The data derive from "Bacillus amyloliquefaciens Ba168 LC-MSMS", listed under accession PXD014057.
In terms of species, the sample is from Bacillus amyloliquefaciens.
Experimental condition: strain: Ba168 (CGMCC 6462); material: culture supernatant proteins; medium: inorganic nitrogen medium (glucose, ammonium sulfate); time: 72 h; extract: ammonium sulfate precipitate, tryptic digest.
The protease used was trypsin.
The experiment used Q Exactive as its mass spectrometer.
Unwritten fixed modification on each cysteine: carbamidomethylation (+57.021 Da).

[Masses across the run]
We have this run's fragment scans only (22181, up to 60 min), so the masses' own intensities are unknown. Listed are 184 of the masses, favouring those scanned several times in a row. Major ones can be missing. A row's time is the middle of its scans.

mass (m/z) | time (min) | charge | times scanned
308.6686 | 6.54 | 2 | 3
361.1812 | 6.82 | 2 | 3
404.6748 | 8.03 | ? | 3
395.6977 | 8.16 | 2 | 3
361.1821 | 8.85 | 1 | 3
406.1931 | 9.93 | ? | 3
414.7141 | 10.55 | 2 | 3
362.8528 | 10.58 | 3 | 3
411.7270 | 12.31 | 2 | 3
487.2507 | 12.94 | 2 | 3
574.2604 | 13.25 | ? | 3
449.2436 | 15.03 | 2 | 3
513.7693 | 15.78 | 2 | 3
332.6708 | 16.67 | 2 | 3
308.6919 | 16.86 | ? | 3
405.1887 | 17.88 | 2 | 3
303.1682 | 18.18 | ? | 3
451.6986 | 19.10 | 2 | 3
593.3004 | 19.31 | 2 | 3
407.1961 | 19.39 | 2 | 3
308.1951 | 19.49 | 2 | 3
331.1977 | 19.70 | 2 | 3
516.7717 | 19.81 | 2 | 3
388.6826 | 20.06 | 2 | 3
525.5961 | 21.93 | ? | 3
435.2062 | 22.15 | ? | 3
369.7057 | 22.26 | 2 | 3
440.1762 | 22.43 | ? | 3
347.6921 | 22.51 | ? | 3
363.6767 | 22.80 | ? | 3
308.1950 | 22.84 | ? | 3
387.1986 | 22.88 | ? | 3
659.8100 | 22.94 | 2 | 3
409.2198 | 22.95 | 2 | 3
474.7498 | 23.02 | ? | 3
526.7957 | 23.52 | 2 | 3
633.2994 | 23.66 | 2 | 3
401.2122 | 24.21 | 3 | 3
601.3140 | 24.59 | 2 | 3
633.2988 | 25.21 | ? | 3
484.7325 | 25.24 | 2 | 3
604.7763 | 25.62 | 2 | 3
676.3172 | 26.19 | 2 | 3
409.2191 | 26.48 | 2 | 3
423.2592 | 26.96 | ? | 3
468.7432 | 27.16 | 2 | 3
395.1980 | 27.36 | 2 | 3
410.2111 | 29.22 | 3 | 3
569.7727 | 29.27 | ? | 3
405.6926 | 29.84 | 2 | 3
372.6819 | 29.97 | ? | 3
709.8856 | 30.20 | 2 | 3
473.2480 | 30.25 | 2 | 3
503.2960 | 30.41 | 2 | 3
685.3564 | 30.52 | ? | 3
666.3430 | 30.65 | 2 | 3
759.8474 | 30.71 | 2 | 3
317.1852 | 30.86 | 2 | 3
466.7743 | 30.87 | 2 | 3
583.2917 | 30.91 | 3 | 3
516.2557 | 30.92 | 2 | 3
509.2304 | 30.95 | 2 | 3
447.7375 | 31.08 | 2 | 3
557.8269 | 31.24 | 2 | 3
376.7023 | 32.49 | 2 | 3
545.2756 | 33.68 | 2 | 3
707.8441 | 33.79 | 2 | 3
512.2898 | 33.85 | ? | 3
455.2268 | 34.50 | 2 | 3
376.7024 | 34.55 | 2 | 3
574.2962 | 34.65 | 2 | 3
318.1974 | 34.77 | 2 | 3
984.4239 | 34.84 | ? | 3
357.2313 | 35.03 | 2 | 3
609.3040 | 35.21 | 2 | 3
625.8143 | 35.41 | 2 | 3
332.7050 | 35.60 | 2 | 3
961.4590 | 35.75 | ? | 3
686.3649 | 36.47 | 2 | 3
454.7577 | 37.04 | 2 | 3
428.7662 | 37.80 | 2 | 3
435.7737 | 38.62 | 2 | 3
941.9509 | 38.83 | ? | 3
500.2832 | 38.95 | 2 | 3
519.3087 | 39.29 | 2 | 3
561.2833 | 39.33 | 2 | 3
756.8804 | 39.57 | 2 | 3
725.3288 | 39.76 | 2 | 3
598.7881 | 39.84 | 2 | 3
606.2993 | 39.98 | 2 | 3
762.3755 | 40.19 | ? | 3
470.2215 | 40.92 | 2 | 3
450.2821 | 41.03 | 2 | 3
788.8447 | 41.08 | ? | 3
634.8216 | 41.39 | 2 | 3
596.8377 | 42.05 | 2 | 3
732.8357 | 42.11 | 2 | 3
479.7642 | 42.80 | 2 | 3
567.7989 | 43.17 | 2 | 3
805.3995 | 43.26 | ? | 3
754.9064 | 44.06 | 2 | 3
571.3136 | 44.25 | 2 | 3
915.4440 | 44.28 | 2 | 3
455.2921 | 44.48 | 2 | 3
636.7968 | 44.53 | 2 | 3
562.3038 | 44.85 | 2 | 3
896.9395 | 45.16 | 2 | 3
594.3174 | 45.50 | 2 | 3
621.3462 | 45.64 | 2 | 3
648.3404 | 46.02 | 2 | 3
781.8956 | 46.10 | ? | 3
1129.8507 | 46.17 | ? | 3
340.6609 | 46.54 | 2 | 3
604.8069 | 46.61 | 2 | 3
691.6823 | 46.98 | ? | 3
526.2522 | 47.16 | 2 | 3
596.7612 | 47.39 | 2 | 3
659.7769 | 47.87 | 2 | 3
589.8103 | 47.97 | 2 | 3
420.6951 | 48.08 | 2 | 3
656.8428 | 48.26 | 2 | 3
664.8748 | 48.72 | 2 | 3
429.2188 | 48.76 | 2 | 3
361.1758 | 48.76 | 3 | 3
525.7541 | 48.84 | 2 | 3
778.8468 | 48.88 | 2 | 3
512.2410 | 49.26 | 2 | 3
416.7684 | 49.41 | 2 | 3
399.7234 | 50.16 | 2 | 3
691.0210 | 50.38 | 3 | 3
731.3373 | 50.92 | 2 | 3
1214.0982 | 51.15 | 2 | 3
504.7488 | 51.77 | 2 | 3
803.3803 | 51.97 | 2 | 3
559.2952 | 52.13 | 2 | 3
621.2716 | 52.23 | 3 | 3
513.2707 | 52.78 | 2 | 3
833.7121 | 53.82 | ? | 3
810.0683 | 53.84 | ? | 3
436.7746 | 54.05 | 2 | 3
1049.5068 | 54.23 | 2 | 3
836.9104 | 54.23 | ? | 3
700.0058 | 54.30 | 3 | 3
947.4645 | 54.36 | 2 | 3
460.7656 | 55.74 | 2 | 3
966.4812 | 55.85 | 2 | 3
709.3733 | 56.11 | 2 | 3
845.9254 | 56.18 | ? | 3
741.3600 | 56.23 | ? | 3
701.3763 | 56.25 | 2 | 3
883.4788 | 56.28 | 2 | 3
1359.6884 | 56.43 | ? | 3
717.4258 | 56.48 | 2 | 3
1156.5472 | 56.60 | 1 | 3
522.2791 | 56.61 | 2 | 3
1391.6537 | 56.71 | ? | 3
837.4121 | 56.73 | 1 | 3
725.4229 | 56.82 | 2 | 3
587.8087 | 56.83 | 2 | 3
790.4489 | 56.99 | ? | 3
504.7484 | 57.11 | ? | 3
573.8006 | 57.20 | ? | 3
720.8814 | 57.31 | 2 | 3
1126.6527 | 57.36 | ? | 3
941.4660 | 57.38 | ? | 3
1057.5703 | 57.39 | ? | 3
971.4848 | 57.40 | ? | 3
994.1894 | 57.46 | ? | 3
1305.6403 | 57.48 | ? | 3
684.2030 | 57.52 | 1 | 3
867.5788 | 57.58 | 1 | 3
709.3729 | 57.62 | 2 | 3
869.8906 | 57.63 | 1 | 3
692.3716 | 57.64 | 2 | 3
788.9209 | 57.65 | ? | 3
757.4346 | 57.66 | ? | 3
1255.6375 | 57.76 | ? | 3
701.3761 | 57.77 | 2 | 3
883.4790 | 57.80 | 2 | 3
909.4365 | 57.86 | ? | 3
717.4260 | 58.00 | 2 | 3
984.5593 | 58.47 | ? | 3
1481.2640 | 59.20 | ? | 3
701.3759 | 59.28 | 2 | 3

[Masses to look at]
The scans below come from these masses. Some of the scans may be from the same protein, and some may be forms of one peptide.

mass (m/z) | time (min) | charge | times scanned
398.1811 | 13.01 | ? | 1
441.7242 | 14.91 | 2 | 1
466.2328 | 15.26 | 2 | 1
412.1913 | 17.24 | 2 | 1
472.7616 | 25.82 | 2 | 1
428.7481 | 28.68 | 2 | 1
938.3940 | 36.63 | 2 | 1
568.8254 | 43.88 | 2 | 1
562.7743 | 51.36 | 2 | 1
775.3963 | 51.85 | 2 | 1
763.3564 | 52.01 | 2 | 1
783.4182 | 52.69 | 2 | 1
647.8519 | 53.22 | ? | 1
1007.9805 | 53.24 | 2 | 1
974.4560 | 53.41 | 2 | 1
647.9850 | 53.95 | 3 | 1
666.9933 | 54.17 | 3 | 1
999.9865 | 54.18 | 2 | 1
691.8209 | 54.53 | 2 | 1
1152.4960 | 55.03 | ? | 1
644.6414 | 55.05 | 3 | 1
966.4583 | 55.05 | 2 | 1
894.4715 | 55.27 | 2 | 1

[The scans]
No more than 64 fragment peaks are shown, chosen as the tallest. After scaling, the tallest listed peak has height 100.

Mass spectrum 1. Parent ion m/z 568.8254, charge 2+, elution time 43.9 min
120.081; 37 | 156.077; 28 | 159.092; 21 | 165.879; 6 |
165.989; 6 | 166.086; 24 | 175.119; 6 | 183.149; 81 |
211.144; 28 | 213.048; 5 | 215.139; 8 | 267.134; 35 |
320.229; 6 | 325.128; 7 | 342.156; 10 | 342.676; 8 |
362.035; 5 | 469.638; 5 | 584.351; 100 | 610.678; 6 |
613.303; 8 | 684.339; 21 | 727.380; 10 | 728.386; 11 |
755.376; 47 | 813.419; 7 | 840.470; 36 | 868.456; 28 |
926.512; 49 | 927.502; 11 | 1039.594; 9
Putative peptide: PILNDPQALR
Confidence in the match: near certain, 99%
From: Glucuronoxylanase XynC (ynfF, Q70K02)
Marked peaks: y5 at 584.351, a2 at 183.149, y8 at 926.512, b2 at 211.144, y9 at 1039.594, y7 at 813.419, y1 at 175.119

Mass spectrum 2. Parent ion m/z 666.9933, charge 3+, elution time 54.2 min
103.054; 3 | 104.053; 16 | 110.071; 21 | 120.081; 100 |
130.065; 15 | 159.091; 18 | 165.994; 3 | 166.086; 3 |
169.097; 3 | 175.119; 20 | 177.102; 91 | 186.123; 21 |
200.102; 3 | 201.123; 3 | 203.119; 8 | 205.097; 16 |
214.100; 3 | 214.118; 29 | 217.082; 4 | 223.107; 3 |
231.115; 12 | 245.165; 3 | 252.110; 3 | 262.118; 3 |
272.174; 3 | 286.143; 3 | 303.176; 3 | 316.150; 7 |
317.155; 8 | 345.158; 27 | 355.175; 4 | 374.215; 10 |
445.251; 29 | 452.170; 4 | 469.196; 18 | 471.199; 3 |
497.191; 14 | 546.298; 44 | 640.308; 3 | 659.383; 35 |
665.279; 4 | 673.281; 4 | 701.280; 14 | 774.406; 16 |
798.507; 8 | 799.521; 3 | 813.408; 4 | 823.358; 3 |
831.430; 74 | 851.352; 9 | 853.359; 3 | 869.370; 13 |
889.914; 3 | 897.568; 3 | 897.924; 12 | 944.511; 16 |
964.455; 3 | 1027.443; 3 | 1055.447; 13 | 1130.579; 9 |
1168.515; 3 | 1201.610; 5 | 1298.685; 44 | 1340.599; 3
Putative peptide: GFGGMNHPAWIGDLTAAQR
Confidence in the match: near certain, 99%
From: Glucuronoxylanase XynC (ynfF, Q70K02)
Marked peaks: imm. F at 120.081, a2 at 177.102, y8 at 831.430, y12 at 1298.685, y5 at 546.298, y6 at 659.383, y4 at 445.251, imm. H at 110.071, y1 at 175.119, imm. W at 159.091, y7 at 774.406, y9 at 944.511, b2 at 205.097, imm. M at 104.053, b7 at 701.280, b10 at 1055.447, b9 at 869.370, y17^2 at 897.924, y3 at 374.215, y10 at 1130.579, b9-H2O at 851.352, int PAW at 355.175, y8-H2O at 813.408, a7 at 673.281, int PA at 169.097, y2 at 303.176, b11 at 1168.515, int NH at 252.110, b3 at 262.118, b13 at 1340.599, int PAWIGD at 640.308, int AQ at 200.102

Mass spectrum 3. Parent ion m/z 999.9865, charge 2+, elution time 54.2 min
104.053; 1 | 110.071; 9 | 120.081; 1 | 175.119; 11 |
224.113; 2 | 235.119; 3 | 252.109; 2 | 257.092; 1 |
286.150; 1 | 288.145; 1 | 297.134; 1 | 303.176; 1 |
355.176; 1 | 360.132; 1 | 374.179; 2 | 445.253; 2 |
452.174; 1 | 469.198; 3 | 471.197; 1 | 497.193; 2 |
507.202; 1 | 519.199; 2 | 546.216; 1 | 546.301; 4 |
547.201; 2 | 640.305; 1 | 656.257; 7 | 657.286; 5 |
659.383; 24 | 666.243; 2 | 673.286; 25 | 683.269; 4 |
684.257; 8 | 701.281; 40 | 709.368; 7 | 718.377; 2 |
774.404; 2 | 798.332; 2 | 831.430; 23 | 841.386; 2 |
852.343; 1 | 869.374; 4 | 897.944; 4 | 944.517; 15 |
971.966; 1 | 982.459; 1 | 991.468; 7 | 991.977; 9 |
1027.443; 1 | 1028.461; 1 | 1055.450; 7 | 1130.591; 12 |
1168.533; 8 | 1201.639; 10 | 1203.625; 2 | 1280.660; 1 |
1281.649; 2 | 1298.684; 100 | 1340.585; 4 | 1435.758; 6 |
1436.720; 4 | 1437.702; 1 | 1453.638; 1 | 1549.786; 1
Same neutral mass as scan 2, in a different charge state and at about the same time. Recurring here: scan 2's y5, y6, y7, y8, y9, y10, y12 and y17^2.
Putative peptide: GFGGMNHPAWIGDLTAAQR
Confidence in the match: near certain, 99%
From: Glucuronoxylanase XynC (ynfF, Q70K02)
Marked peaks: y12 at 1298.684, b7 at 701.281, a7 at 673.286, y6 at 659.383, y8 at 831.430, y9 at 944.517, y10 at 1130.591, y1 at 175.119, y11 at 1201.639, prec-NH3^2 isotope at 991.977, imm. H at 110.071, b7-NH3 at 684.257, b11 at 1168.533, y13-H2O^2 at 709.368, b10 at 1055.450, prec-NH3^2 at 991.468, y13 at 1435.758, b9 at 869.374, y5 at 546.301, b13 at 1340.585, b7-H2O at 683.269, y17^2 at 897.944, int HP at 235.119, int NH at 252.109, int NH-CO at 224.113, y4 at 445.253, y13^2 at 718.377, b8 at 798.332, y7 at 774.404, y12-NH3 at 1281.649, b6-NH3 at 547.201, imm. F at 120.081, y14 at 1549.786, int PAWIGD at 640.305, int PAW at 355.176, int GGMN at 360.132, y2 at 303.176, b6-H2O at 546.216, y2-NH3 at 286.150, y12-H2O at 1280.660, b9-NH3 at 852.343, imm. M at 104.053

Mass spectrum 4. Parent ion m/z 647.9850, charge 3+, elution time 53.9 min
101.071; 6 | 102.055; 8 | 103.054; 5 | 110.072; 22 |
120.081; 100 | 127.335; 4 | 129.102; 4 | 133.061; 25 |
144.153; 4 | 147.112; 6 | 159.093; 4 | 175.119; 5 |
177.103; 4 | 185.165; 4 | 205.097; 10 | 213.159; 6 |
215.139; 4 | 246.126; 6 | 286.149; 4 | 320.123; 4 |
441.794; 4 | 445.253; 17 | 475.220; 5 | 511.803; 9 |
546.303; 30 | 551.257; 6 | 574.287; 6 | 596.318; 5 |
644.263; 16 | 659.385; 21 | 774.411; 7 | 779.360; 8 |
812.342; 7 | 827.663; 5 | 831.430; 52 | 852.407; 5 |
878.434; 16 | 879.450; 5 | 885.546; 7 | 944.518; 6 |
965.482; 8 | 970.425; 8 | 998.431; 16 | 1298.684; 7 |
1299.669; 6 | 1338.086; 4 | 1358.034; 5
Relative to scan 2, this peptide measures about 57.02 Da lighter. Shared peaks include scan 2's y1, y4, y5, y6, y7, y8, y9 and y12. Shifted by that mass: that scan's b3 to 205.097 (b2 here), b7 to 644.263 (b6 here), b9 to 812.342 (b8 here), b10 to 998.431 (b9 here).
Putative peptide: FGGMNHPAWIGDLTAAQR
Confidence in the match: near certain, 99%
From: Glucuronoxylanase XynC (ynfF, Q70K02)
Marked peaks: imm. F at 120.081, y8 at 831.430, y5 at 546.303, imm. H at 110.072, y6 at 659.385, y4 at 445.253, b9 at 998.431, b6 at 644.263, b2 at 205.097, y7 at 774.411, y12 at 1298.684, b8 at 812.342, imm. Q at 101.071, y9 at 944.518, y1 at 175.119, imm. W at 159.093, int LT at 215.139, a2 at 177.103, y2-NH3 at 286.149

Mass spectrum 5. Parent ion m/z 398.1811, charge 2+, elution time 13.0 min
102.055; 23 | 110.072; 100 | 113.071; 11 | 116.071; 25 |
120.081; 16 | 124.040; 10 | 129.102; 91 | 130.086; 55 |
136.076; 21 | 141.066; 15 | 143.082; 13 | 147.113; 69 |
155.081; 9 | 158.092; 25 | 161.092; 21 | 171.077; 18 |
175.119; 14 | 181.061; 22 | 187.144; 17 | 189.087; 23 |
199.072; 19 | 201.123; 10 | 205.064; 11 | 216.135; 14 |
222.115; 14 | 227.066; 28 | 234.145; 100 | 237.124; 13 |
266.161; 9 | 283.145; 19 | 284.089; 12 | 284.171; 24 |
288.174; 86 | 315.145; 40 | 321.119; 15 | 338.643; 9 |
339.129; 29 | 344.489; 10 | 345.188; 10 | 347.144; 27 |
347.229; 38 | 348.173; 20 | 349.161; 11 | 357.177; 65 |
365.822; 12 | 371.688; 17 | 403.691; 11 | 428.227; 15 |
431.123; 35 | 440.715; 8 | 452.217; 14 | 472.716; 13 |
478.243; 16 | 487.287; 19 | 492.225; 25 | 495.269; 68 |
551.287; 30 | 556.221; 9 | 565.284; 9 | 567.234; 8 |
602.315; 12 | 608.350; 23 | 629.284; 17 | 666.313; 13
Putative peptide: EDGM[Oxidation]ISK
Confidence in the match: very likely, 95%
From: Glucuronoxylanase XynC (ynfF, Q70K02)
Marked peaks: y2 at 234.145, y1-H2O at 129.102, y1 at 147.113, y1-NH3 at 130.086, y3 at 347.229, b4-H2O at 431.123, y5 at 551.287, b2-H2O at 227.066, a1 at 102.055, y5-CH4SO at 487.287, y2-H2O at 216.135, y6 at 666.313, y6-CH4SO at 602.315, b3-H2O at 284.089

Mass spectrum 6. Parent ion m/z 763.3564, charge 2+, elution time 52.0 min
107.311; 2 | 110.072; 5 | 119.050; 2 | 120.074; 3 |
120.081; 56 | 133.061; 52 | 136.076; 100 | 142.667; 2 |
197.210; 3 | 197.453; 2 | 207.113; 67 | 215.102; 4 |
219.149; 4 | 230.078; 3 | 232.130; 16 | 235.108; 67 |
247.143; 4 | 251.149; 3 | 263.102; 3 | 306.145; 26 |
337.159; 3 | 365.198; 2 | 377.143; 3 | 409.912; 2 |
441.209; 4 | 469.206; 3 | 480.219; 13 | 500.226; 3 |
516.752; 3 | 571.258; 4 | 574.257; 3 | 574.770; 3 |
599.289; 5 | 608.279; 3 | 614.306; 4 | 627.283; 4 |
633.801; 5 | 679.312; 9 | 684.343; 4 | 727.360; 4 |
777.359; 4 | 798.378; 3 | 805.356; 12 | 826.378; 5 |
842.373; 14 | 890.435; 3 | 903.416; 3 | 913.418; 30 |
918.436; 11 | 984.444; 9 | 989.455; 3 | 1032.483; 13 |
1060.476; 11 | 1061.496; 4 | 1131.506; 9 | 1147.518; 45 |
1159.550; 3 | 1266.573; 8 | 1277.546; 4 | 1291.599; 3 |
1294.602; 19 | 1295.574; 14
Putative peptide: YAAYAQHLNDFVN
Confidence in the match: near certain, 99%
From: Glucuronoxylanase XynC (ynfF, Q70K02)
Marked peaks: imm. Y at 136.076, b2 at 235.108, a2 at 207.113, imm. F at 120.081, y1 at 133.061, b10 at 1147.518, b3 at 306.145, b11 at 1294.602, y2 at 232.130, b9 at 1032.483, int HLND at 480.219, b7 at 805.356, b8 at 918.436, imm. H at 110.072, int FV at 247.143, y2-NH3 at 215.102, b11-NH3 at 1277.546, int FV-CO at 219.149, int AQH at 337.159, b10^2 at 574.257, y5 at 608.279, int YAQH at 500.226, y11 at 1291.599, b4 at 469.206, int HL at 251.149, int DF at 263.102, int ND at 230.078, int NDF at 377.143, b9^2 at 516.752

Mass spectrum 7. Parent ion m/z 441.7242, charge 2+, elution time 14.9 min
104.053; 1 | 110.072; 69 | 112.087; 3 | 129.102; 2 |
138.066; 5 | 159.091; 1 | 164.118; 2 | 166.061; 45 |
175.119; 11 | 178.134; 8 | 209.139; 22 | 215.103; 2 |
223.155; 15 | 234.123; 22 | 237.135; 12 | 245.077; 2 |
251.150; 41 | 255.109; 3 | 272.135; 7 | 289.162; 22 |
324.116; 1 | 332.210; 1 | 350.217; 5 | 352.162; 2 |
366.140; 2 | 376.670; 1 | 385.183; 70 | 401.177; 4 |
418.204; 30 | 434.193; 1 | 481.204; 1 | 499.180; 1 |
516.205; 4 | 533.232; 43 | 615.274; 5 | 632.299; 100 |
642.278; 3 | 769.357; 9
Putative peptide: IHVDENR
Confidence in the match: near certain, 99%
From: Glucuronoxylanase XynC (ynfF, Q70K02)
Marked peaks: y5 at 632.299, y6^2 at 385.183, imm. H at 110.072, y4 at 533.232, b2 at 251.150, y3 at 418.204, int HV-CO at 209.139, y2 at 289.162, a2 at 223.155, int HV at 237.135, y1 at 175.119, y6 at 769.357, y2-NH3 at 272.135, y5-NH3 at 615.274, b3 at 350.217, y4-NH3 at 516.205, y3-NH3 at 401.177, imm. R-NH3 at 112.087, int DE at 245.077, int HVD at 352.162, int VD at 215.103, y6-NH3^2 at 376.670, int HVDE at 481.204, b3-H2O at 332.210

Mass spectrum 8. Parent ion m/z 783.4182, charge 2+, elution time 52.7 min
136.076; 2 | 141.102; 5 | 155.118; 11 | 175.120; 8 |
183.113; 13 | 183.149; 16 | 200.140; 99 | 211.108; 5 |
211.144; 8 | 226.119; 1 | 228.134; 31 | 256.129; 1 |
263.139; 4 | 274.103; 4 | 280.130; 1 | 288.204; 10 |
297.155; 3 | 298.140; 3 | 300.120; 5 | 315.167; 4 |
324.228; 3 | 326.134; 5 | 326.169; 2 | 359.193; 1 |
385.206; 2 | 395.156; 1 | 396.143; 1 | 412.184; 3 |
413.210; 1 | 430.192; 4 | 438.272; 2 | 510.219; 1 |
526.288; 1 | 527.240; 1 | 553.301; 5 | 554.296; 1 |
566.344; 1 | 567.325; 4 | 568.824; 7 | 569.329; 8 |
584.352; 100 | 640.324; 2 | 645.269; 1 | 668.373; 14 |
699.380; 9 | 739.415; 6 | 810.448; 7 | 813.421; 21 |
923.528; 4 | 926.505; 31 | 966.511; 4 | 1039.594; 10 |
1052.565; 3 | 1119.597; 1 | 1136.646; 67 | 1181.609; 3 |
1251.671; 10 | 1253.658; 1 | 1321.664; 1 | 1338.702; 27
Compared with scan 1, the neutral mass is about 429.19 Da heavier. The peaks in common include scan 1's y1, y5, y7, y8 and y9. Shifted by that mass: scan 1's b2 to 640.324 (b6 here).
Putative peptide: NISDPILNDPQALR
Confidence in the match: near certain, 99%
From: Glucuronoxylanase XynC (ynfF, Q70K02)
Marked peaks: y5 at 584.352, a2 at 200.140, y10 at 1136.646, b2 at 228.134, y8 at 926.505, y12 at 1338.702, y7 at 813.421, int PI-CO at 183.149, y11 at 1251.671, y2 at 288.204, y9 at 1039.594, y6 at 699.380, int PI at 211.144, y1 at 175.120, y10^2 isotope at 569.329, y10^2 at 568.824, int PILND at 553.301, int SDP at 300.120, b2-NH3 at 211.108, b4 at 430.192, b3 at 315.167, y5-NH3 at 567.325, b3-H2O at 297.155, int PIL at 324.228, b4-H2O at 412.184, b3-NH3 at 298.140, int DPI at 326.169, int PILN at 438.272, b6 at 640.324, int PQ at 226.119, y12-NH3 at 1321.664, b5-NH3 at 510.219

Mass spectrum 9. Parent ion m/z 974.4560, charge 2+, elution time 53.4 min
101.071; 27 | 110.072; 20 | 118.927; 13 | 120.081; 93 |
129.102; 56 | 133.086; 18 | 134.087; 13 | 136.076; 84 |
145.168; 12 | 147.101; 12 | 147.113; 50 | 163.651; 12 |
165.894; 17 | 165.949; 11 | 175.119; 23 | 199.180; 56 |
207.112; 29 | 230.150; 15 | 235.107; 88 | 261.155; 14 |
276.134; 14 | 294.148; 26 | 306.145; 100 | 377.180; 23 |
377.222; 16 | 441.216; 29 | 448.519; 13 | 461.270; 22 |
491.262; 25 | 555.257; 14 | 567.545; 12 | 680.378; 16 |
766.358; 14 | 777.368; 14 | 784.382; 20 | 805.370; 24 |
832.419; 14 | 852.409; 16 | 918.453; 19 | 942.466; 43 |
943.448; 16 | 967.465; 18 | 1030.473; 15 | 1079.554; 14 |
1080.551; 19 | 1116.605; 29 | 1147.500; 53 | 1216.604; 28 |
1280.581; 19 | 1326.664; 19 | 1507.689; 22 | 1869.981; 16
Against scan 6, this peptide measures about 422.20 Da heavier. The peaks in common include that scan's b2, b3, b7, b8 and b10. Moved by the same mass: scan 6's y1 to 555.257 (y4 here), y5 to 1030.473 (y8 here).
Putative peptide: YAAYAQHLNDFVNFM[Oxidation]K
Confidence in the match: near certain, 98%
From: Glucuronoxylanase XynC (ynfF, Q70K02)
Marked peaks: b3 at 306.145, imm. F at 120.081, b2 at 235.107, imm. Y at 136.076, y1-H2O at 129.102, b10 at 1147.500, y1 at 147.113, a2 at 207.112, y3 at 441.216, y10-CH4SO at 1216.604, imm. Q at 101.071, y2 at 294.148, y4-CH4SO at 491.262, b7 at 805.370, int AAYA at 377.180, b13 at 1507.689, imm. H at 110.072, y6-NH3 at 784.382, b8 at 918.453, y8 at 1030.473, y2-CH4SO at 230.150, y4 at 555.257, a7 at 777.368, y9-CH4SO at 1079.554

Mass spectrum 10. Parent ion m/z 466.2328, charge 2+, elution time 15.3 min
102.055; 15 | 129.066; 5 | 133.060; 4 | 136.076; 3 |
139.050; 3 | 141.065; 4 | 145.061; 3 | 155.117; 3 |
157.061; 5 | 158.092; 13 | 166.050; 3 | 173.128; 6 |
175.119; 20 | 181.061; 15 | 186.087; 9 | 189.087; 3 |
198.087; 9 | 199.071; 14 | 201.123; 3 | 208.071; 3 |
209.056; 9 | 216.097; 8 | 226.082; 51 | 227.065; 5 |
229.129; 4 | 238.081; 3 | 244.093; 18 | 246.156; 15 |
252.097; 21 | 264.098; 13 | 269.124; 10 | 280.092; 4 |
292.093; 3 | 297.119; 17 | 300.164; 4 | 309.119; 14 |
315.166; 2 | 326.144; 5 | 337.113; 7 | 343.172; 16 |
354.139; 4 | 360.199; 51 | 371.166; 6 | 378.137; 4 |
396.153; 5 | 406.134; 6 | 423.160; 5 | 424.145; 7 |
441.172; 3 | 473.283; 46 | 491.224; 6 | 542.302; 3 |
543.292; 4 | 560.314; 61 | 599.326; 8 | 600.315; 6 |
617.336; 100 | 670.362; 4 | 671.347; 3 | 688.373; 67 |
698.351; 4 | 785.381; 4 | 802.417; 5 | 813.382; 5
Putative peptide: ENAGSINAR
Confidence in the match: near certain, 99%
From: Glucuronoxylanase XynC (ynfF, Q70K02)
Marked peaks: y6 at 617.336, y7 at 688.373, y5 at 560.314, b2-H2O at 226.082, y3 at 360.199, y4 at 473.283, y1 at 175.119, b2 at 244.093, b3-H2O at 297.119, y3-NH3 at 343.172, y2 at 246.156, a1 at 102.055, y1-NH3 at 158.092, int NA at 186.087, y6-H2O at 599.326, a2 at 216.097, int SI-CO at 173.128, y6-NH3 at 600.315, int AG at 129.066, b2-NH3 at 227.065, y8 at 802.417, b4-H2O at 354.139, y5-NH3 at 543.292, y7-H2O at 670.362, y6-H2O^2 at 300.164, y2-NH3 at 229.129, y7-NH3 at 671.347, y5-H2O at 542.302, b5-H2O at 441.172, int SI at 201.123, int GS at 145.061, int SIN at 315.166

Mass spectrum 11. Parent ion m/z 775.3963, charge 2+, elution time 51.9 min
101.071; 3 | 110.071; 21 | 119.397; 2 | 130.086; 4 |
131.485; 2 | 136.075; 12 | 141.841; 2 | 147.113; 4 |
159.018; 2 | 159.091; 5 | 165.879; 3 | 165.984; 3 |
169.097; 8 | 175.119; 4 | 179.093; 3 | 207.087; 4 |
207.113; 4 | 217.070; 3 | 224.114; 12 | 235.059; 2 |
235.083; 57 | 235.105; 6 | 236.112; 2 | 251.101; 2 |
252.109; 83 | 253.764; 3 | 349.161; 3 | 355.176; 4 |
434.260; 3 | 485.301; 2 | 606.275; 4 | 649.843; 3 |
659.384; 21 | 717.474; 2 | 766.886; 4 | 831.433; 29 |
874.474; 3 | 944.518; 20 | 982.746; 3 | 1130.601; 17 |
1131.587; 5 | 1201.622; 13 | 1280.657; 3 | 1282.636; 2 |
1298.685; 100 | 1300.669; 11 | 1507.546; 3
Compared with scan 4, this peptide measures about 392.16 Da lighter. The peaks in common include scan 4's y1, y6, y8, y9 and y12. Moved by the same mass: scan 4's b6 to 252.109 (b2 here), b9 to 606.275 (b5 here).
Putative peptide: NHPAWIGDLTAAQR
Confidence in the match: near certain, 99%
From: Glucuronoxylanase XynC (ynfF, Q70K02)
Marked peaks: y12 at 1298.685, b2 at 252.109, b2-NH3 at 235.083, y8 at 831.433, y6 at 659.384, imm. H at 110.071, y9 at 944.518, y10 at 1130.601, y11 at 1201.622, a2 at 224.114, int PA at 169.097, imm. W at 159.091, y1 at 175.119, b5 at 606.275, int PAW at 355.176, prec-NH3^2 at 766.886, y12^2 at 649.843, b3 at 349.161, imm. Q at 101.071

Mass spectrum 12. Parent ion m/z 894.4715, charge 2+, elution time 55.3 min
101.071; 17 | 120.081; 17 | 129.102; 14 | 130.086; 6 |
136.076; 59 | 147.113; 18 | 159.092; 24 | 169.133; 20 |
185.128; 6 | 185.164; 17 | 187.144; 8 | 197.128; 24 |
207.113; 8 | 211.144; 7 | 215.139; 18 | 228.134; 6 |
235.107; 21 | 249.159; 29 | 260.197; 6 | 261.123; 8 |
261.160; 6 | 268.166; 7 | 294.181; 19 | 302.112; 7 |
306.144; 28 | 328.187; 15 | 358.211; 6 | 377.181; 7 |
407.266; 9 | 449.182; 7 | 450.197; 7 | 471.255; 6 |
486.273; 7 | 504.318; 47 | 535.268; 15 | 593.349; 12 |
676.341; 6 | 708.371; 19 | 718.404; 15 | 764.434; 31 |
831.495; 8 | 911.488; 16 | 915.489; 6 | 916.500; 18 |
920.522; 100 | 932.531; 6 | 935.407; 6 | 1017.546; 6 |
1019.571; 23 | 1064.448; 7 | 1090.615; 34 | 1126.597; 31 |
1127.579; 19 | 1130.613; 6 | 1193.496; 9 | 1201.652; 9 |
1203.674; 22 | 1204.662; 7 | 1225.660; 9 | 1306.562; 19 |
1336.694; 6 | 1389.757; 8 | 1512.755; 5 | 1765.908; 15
Putative peptide: LYGTQVSQFPYPLFK
Confidence in the match: near certain, 99%
From: Glucuronoxylanase XynC (ynfF, Q70K02)
Marked peaks: imm. Y at 136.076, y4 at 504.318, y9 at 1126.597, y6 at 764.434, a2 at 249.159, y2 at 294.181, y1 at 147.113, imm. Q at 101.071, imm. F at 120.081, y1-H2O at 129.102, y10 at 1225.660, y3 at 407.266, int YGTQ at 450.197, int PLF at 358.211, y11-NH3 at 1336.694, y1-NH3 at 130.086

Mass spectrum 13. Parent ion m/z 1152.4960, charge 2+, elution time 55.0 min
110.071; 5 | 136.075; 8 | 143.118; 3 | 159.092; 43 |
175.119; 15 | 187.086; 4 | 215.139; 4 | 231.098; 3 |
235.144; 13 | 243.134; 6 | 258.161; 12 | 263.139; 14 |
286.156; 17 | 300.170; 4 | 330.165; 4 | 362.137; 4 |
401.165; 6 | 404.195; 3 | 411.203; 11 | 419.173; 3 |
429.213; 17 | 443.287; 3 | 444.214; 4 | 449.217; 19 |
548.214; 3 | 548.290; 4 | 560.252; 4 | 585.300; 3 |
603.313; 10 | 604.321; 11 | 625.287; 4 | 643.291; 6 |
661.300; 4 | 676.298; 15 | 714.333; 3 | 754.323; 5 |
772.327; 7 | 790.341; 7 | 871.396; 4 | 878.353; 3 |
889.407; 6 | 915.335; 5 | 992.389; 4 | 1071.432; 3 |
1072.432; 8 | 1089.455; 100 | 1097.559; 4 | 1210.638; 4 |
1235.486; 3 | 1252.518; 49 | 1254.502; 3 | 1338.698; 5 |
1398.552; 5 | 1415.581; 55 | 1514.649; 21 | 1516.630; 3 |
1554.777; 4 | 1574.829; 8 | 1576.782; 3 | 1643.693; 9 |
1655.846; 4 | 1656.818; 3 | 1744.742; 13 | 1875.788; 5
Putative peptide: ELWMTEVYYPNSDNNSADR
Confidence in the match: near certain, 99%
From: Glucuronoxylanase XynC (ynfF, Q70K02)
Marked peaks: y10 at 1089.455, y12 at 1415.581, y11 at 1252.518, imm. W at 159.092, y13 at 1514.649, b3 at 429.213, y6 at 676.298, y1 at 175.119, int VY at 263.139, y15 at 1744.742, int VY-CO at 235.144, b3-H2O at 411.203, y14 at 1643.693, imm. Y at 136.075, y10-NH3 at 1072.432, b6-H2O at 772.327, b6 at 790.341, b7 at 889.407, int WMT-H2O at 401.165, b2 at 243.134, b5-H2O at 643.291, y16 at 1875.788, y12-NH3 at 1398.552, b4 at 560.252, a2 at 215.139, b7-H2O at 871.396, int TEV at 330.165, b5 at 661.300, int MTE at 362.137, int LW at 300.170, y8 at 878.353, y11-NH3 at 1235.486, int TE at 231.098, int WMT at 419.173, int WMTE at 548.214

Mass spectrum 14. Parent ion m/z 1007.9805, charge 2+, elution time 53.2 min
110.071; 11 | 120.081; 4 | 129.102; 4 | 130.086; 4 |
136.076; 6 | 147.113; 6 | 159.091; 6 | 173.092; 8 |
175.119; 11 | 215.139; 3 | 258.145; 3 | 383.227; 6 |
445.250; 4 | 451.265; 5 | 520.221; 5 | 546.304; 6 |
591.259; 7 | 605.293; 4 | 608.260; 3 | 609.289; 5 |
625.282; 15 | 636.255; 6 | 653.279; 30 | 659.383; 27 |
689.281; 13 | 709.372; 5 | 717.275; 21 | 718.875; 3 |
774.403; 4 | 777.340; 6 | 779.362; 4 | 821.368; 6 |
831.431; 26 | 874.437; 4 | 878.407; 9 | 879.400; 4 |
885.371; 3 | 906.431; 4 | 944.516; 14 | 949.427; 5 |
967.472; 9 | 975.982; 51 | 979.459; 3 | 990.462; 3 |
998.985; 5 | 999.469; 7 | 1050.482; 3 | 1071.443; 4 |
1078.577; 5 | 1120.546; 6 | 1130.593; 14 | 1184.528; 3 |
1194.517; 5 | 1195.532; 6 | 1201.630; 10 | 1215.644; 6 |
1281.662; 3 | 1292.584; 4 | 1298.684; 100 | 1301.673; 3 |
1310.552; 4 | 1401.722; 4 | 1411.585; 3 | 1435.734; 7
Compared with scan 3, this peptide measures about 15.99 Da heavier. The peaks in common include scan 3's y6, y7, y8, y9, y10, y11, y12 and y13. Moved by the same mass: that scan's b7 to 717.275, b9 to 885.371, b10 to 1071.443, b11 to 1184.528.
Putative peptide: GFGGM[Oxidation]NHPAWIGDLTAAQR
Confidence in the match: near certain, 99%
From: Glucuronoxylanase XynC (ynfF, Q70K02)
Marked peaks: y12 at 1298.684, prec-CH4SO^2 at 975.982, b7-CH4SO at 653.279, y6 at 659.383, y8 at 831.431, b7 at 717.275, y9 at 944.516, y10 at 1130.593, a7 at 689.281, imm. H at 110.071, y1 at 175.119, y11 at 1201.630, int TA at 173.092, prec-NH3^2 at 999.469, y13 at 1435.734, imm. W at 159.091, y5 at 546.304, b16^2 at 821.368, b15-NH3^2 at 777.340, prec-H2O^2 at 998.985, y13-H2O^2 at 709.372, y4 at 445.250, b13-CH4SO at 1292.584, imm. F at 120.081, y7 at 774.403, b10 at 1071.443, int LT at 215.139, b9 at 885.371, b11 at 1184.528, y18^2 at 979.459, y12-NH3 at 1281.662

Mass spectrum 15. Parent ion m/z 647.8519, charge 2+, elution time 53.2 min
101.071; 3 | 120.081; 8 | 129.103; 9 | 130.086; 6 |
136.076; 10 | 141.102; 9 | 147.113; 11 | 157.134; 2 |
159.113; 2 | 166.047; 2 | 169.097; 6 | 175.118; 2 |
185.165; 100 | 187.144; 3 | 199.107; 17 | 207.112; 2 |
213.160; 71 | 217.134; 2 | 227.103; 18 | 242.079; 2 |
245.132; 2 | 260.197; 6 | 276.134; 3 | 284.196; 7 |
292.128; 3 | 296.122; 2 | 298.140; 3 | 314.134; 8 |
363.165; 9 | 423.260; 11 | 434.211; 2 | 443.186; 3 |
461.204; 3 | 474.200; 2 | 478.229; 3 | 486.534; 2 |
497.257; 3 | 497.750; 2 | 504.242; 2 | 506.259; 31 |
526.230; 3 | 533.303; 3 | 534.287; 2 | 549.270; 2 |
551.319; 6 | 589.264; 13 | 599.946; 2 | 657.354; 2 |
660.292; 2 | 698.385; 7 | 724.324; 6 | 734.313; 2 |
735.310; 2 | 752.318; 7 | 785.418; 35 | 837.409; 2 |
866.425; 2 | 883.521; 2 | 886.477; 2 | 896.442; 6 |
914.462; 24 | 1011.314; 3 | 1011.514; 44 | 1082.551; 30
Putative peptide: VIAPESFQYLK
Confidence in the match: very likely, 90%
From: Glucuronoxylanase XynC (ynfF, Q70K02)
Marked peaks: a2 at 185.165, b2 at 213.160, y8 at 1011.514, y6 at 785.418, y8^2 at 506.259, y9 at 1082.551, y7 at 914.462, int PE at 227.103, int PE-CO at 199.107, int PESFQ at 589.264, y1 at 147.113, y3 at 423.260, imm. Y at 136.076, int AP-CO at 141.102, y1-H2O at 129.103, int SFQ at 363.165, int PES at 314.134, imm. F at 120.081, y5 at 698.385, b3 at 284.196, y2 at 260.197, y7-H2O at 896.442, y1-NH3 at 130.086, y4 at 551.319, int AP at 169.097, int SFQY at 526.230, int APE at 298.140, int PESF at 461.204, y8-H2O^2 at 497.257, int FQ at 276.134, imm. Q at 101.071, int QY at 292.128, int PES-H2O at 296.122, y8-NH3^2 at 497.750, y4-NH3 at 534.287

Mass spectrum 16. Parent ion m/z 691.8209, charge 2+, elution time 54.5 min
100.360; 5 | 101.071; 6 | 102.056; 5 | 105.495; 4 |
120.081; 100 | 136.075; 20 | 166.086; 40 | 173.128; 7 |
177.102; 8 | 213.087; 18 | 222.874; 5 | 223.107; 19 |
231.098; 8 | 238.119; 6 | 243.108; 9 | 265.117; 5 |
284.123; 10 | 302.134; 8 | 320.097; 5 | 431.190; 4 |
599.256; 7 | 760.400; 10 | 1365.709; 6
Putative peptide: ETAFGNGQNQLGF
Confidence in the match: very likely, 85%
From: Glucuronoxylanase XynC (ynfF, Q70K02)
Marked peaks: imm. F at 120.081, y1 at 166.086, y2 at 223.107, b2-H2O at 213.087, b3-H2O at 284.123, int QN at 243.108, b2 at 231.098, b3 at 302.134, imm. Q at 101.071, a1 at 102.056, b4-H2O at 431.190

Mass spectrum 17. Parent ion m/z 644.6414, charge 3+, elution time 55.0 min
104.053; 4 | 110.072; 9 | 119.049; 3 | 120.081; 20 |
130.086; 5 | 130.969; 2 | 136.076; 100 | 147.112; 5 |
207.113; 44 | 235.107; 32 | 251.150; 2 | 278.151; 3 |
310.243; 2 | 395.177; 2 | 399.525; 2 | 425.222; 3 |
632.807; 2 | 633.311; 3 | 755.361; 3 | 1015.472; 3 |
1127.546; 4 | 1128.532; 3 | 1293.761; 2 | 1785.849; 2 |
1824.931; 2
Relative to scan 9, this peptide measures about 16.00 Da lighter. Recurring here: that scan's b2 and y1. Moved by the same mass: scan 9's y2 to 278.151, y3 to 425.222.
Putative peptide: YAAYAQHLNDFVNFMK
Confidence in the match: very likely, 90%
From: Glucuronoxylanase XynC (ynfF, Q70K02)
Marked peaks: imm. Y at 136.076, a2 at 207.113, b2 at 235.107, imm. F at 120.081, imm. H at 110.072, y1 at 147.112, y1-NH3 at 130.086, imm. M at 104.053, y9 at 1127.546, b9-NH3 at 1015.472, y10^2 isotope at 633.311, y2 at 278.151, y3 at 425.222, y10^2 at 632.807, int HL at 251.150

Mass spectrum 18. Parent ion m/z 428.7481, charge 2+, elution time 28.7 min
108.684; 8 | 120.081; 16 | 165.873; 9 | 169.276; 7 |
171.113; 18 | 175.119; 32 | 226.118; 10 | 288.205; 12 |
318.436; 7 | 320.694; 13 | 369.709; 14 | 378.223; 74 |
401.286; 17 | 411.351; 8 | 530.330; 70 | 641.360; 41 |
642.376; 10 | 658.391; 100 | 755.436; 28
Putative peptide: TPQEILR
Confidence in the match: near certain, 99%
From: Glucuronoxylanase XynC (ynfF, Q70K02)
Marked peaks: y5 at 658.391, y6^2 at 378.223, y4 at 530.330, y5-NH3 at 641.360, y1 at 175.119, y6 at 755.436, a2 at 171.113, y3 at 401.286, y6-NH3^2 at 369.709, y5-H2O^2 at 320.694, y2 at 288.205, int PQ at 226.118

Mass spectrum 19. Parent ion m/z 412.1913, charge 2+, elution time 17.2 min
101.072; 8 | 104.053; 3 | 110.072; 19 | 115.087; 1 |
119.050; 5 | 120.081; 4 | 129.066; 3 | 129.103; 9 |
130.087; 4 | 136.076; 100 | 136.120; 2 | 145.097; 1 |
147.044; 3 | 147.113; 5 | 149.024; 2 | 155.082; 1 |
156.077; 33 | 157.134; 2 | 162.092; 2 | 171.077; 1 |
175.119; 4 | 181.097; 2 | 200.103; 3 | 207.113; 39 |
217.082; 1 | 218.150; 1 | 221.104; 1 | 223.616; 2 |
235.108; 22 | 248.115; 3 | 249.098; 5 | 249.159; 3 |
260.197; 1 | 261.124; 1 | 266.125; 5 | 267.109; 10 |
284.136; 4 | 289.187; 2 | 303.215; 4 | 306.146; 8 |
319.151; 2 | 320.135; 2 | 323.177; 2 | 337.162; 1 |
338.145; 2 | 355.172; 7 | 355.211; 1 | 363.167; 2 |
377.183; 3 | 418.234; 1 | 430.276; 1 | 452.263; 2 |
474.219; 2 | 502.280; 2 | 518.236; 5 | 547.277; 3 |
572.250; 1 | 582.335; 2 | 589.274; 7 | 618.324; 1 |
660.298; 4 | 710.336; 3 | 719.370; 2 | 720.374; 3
Compared with scan 6, this peptide measures about 702.33 Da lighter. Shared peaks include scan 6's b2 and b3. Shifted by that mass: that scan's y11 to 589.274 (y5 here).
Putative peptide: YAAYAQH
Confidence in the match: near certain, 99%
From: Glucuronoxylanase XynC (ynfF, Q70K02)
Marked peaks: imm. Y at 136.076, a2 at 207.113, y1 at 156.077, b2 at 235.108, imm. H at 110.072, y2-NH3 at 267.109, b3 at 306.146, imm. Q at 101.072, y3 at 355.172, y5 at 589.274, y4 at 518.236, y2-H2O at 266.125, y2 at 284.136, int AQ at 200.103, int AAYA at 377.183, y3-NH3 at 338.145, int YAQ at 363.167, y5-NH3 at 572.250, y3-H2O at 337.162

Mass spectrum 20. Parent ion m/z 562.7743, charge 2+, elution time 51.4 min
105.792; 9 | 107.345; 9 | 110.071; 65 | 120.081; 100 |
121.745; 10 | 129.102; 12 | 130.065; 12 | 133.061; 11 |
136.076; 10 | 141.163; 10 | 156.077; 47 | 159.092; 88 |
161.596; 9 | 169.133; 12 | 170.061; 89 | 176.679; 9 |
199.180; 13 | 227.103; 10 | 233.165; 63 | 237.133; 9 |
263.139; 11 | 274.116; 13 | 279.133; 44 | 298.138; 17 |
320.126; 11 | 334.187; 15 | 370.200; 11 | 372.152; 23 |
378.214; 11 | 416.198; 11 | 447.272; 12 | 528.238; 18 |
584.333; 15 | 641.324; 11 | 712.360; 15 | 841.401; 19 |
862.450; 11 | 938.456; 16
Putative peptide: WPEALGVSEH
Confidence in the match: near certain, 99%
From: Glucuronoxylanase XynC (ynfF, Q70K02)
Marked peaks: imm. W at 159.092, imm. H at 110.071, y1 at 156.077, y3 at 372.152, y8 at 841.401, y5 at 528.238, int PEA at 298.138, y9 at 938.456, y7 at 712.360, y6 at 641.324

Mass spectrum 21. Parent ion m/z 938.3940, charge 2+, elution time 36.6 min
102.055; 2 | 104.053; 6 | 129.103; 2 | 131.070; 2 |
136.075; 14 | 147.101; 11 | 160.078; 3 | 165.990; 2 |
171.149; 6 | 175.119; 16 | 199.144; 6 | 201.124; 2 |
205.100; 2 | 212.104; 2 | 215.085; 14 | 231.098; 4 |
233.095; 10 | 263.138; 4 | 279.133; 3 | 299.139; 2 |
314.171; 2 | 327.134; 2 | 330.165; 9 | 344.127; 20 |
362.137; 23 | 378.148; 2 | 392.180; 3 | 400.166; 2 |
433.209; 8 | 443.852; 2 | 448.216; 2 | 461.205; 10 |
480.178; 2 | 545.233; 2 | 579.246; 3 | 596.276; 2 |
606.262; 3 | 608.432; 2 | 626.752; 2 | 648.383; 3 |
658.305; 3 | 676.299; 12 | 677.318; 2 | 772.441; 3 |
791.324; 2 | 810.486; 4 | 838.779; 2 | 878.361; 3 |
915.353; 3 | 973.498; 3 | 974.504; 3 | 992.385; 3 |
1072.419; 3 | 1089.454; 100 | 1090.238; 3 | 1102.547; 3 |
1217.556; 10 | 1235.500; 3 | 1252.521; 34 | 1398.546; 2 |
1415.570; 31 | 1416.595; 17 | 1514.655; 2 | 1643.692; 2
Relative to scan 13, this peptide measures about 428.20 Da lighter. Shared peaks include that scan's y1, y6, y8, y10, y11, y12, y13 and y14. Shifted by that mass: that scan's b5 to 233.095 (b2 here), b6 to 362.137 (b3 here), b7 to 461.205 (b4 here).
Putative peptide: MTEVYYPNSDNNSADR
Confidence in the match: near certain, 99%
From: Glucuronoxylanase XynC (ynfF, Q70K02)
Marked peaks: y10 at 1089.454, y11 at 1252.521, y12 at 1415.570, b3 at 362.137, b3-H2O at 344.127, y1 at 175.119, b2-H2O at 215.085, imm. Y at 136.075, y6 at 676.299, b2 at 233.095, b4 at 461.205, int TEV at 330.165, a4 at 433.209, imm. M at 104.053, int TE at 231.098, int VY at 263.138, y8 at 878.361, y10-NH3 at 1072.419, y11-NH3 at 1235.500, y9 at 992.385, b5-H2O at 606.262, int EVY at 392.180, y14 at 1643.692, int PN at 212.104, y4 at 448.216, int YY at 327.134, y10^2 at 545.233, y13 at 1514.655, y12-NH3 at 1398.546, int YY-CO at 299.139, y11^2 at 626.752, a2 at 205.100, imm. E at 102.055, y7 at 791.324

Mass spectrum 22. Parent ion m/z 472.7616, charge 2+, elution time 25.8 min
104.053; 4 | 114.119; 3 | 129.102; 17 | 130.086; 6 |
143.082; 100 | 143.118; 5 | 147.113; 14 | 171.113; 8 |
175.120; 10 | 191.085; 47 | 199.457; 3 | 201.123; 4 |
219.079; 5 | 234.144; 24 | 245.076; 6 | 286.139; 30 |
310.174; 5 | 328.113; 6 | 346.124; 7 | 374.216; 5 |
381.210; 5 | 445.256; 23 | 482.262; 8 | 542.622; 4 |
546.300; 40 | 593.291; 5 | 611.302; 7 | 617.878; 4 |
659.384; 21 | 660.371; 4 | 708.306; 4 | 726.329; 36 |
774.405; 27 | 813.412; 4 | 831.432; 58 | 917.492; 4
Against scan 11, this peptide measures about 605.27 Da lighter. Recurring here: scan 11's y1, y6 and y8.
Putative peptide: IGDLTAAQR
Confidence in the match: near certain, 99%
From: Glucuronoxylanase XynC (ynfF, Q70K02)
Marked peaks: int AA at 143.082, y8 at 831.432, y5 at 546.300, b3 at 286.139, y7 at 774.405, y4 at 445.256, y6 at 659.384, y1 at 175.120, b2 at 171.113, b5-H2O at 482.262, a2 at 143.118, y3 at 374.216, b4-H2O at 381.210, y8-H2O at 813.412

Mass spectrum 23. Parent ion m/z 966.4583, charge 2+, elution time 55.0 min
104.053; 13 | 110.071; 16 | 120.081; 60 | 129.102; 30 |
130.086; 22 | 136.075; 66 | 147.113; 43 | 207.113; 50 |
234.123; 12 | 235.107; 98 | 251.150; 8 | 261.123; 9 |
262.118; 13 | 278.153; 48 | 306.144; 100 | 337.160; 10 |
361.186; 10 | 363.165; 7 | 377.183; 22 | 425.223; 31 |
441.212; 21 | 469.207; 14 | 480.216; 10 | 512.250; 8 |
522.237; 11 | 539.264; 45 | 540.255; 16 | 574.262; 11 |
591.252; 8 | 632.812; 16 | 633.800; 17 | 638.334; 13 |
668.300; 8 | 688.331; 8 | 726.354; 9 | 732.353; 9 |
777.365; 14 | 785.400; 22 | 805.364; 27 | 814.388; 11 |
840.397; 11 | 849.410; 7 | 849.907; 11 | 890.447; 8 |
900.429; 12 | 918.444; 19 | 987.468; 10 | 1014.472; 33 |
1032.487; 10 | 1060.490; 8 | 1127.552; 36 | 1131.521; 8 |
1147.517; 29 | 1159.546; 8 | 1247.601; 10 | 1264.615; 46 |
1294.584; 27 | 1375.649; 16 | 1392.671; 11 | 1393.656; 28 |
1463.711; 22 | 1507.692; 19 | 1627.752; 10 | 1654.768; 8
Same neutral mass as scan 17, at another charge and at about the same time. Recurring here: that scan's b2, y1, y2, y3, y9 and y10^2.
Putative peptide: YAAYAQHLNDFVNFMK
Confidence in the match: near certain, 99%
From: Glucuronoxylanase XynC (ynfF, Q70K02)
Marked peaks: b3 at 306.144, b2 at 235.107, imm. Y at 136.075, imm. F at 120.081, a2 at 207.113, y2 at 278.153, y10 at 1264.615, y4 at 539.264, y1 at 147.113, y9 at 1127.552, y8 at 1014.472, y3 at 425.223, y1-H2O at 129.102, b10 at 1147.517, b12 at 1393.656, b11 at 1294.584, b7 at 805.364, y12 at 1463.711, y6 at 785.400, y1-NH3 at 130.086, int AAYA at 377.183, a4 at 441.212, b8 at 918.444, b13 at 1507.692, y10^2 at 632.812, imm. H at 110.071, b12-H2O at 1375.649, a7 at 777.365, b4 at 469.207, y5 at 638.334, int NF at 262.118, imm. M at 104.053, y7 at 900.429, int NF-CO at 234.123, b5-H2O at 522.237, y11 at 1392.671, y14^2 isotope at 849.907, y14-H2O^2 at 840.397, b10^2 at 574.262, int FVN at 361.186, b9 at 1032.487, int HLND at 480.216, int AQH at 337.160, y2-NH3 at 261.123, y12^2 at 732.353, b12-H2O^2 at 688.331, b14 at 1654.768, b6 at 668.300, a8 at 890.447, int HL at 251.150, int YAQ at 363.165, y14^2 at 849.410

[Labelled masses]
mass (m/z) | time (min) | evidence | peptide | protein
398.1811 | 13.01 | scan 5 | EDGM[Oxidation]ISK | ynfF
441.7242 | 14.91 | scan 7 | IHVDENR | ynfF
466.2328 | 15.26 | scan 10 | ENAGSINAR | ynfF
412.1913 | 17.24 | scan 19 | YAAYAQH | ynfF
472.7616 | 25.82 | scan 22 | IGDLTAAQR | ynfF
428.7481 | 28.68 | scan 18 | TPQEILR | ynfF
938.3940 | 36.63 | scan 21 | MTEVYYPNSDNNSADR | ynfF
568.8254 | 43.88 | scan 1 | PILNDPQALR | ynfF
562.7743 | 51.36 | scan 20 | WPEALGVSEH | ynfF
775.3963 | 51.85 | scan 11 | NHPAWIGDLTAAQR | ynfF
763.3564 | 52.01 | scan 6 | YAAYAQHLNDFVN | ynfF
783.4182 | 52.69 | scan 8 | NISDPILNDPQALR | ynfF
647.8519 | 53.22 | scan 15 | VIAPESFQYLK | ynfF
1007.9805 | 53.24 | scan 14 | GFGGM[Oxidation]NHPAWIGDLTAAQR | ynfF
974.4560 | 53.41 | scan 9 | YAAYAQHLNDFVNFM[Oxidation]K | ynfF
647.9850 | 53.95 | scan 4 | FGGMNHPAWIGDLTAAQR | ynfF
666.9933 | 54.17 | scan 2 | GFGGMNHPAWIGDLTAAQR | ynfF
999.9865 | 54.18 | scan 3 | GFGGMNHPAWIGDLTAAQR | ynfF
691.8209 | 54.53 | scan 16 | ETAFGNGQNQLGF | ynfF
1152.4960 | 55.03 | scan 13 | ELWMTEVYYPNSDNNSADR | ynfF
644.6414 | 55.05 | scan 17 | YAAYAQHLNDFVNFMK | ynfF
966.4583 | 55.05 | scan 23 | YAAYAQHLNDFVNFMK | ynfF
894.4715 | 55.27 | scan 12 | LYGTQVSQFPYPLFK | ynfF

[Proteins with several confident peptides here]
- Scans 1, 2, 3, 4, 5, 6, 7, 8, 9, 10, 11, 12, 13, 14, 15, 16, 17, 18, 19, 20, 21, 22 and 23: 19 peptides of Glucuronoxylanase XynC (ynfF, Q70K02). These scans cover residues 50-81, 86-92, 143-158, 183-189, 193-226, 235-249, 256-284 and 311-317 of its 423 residues.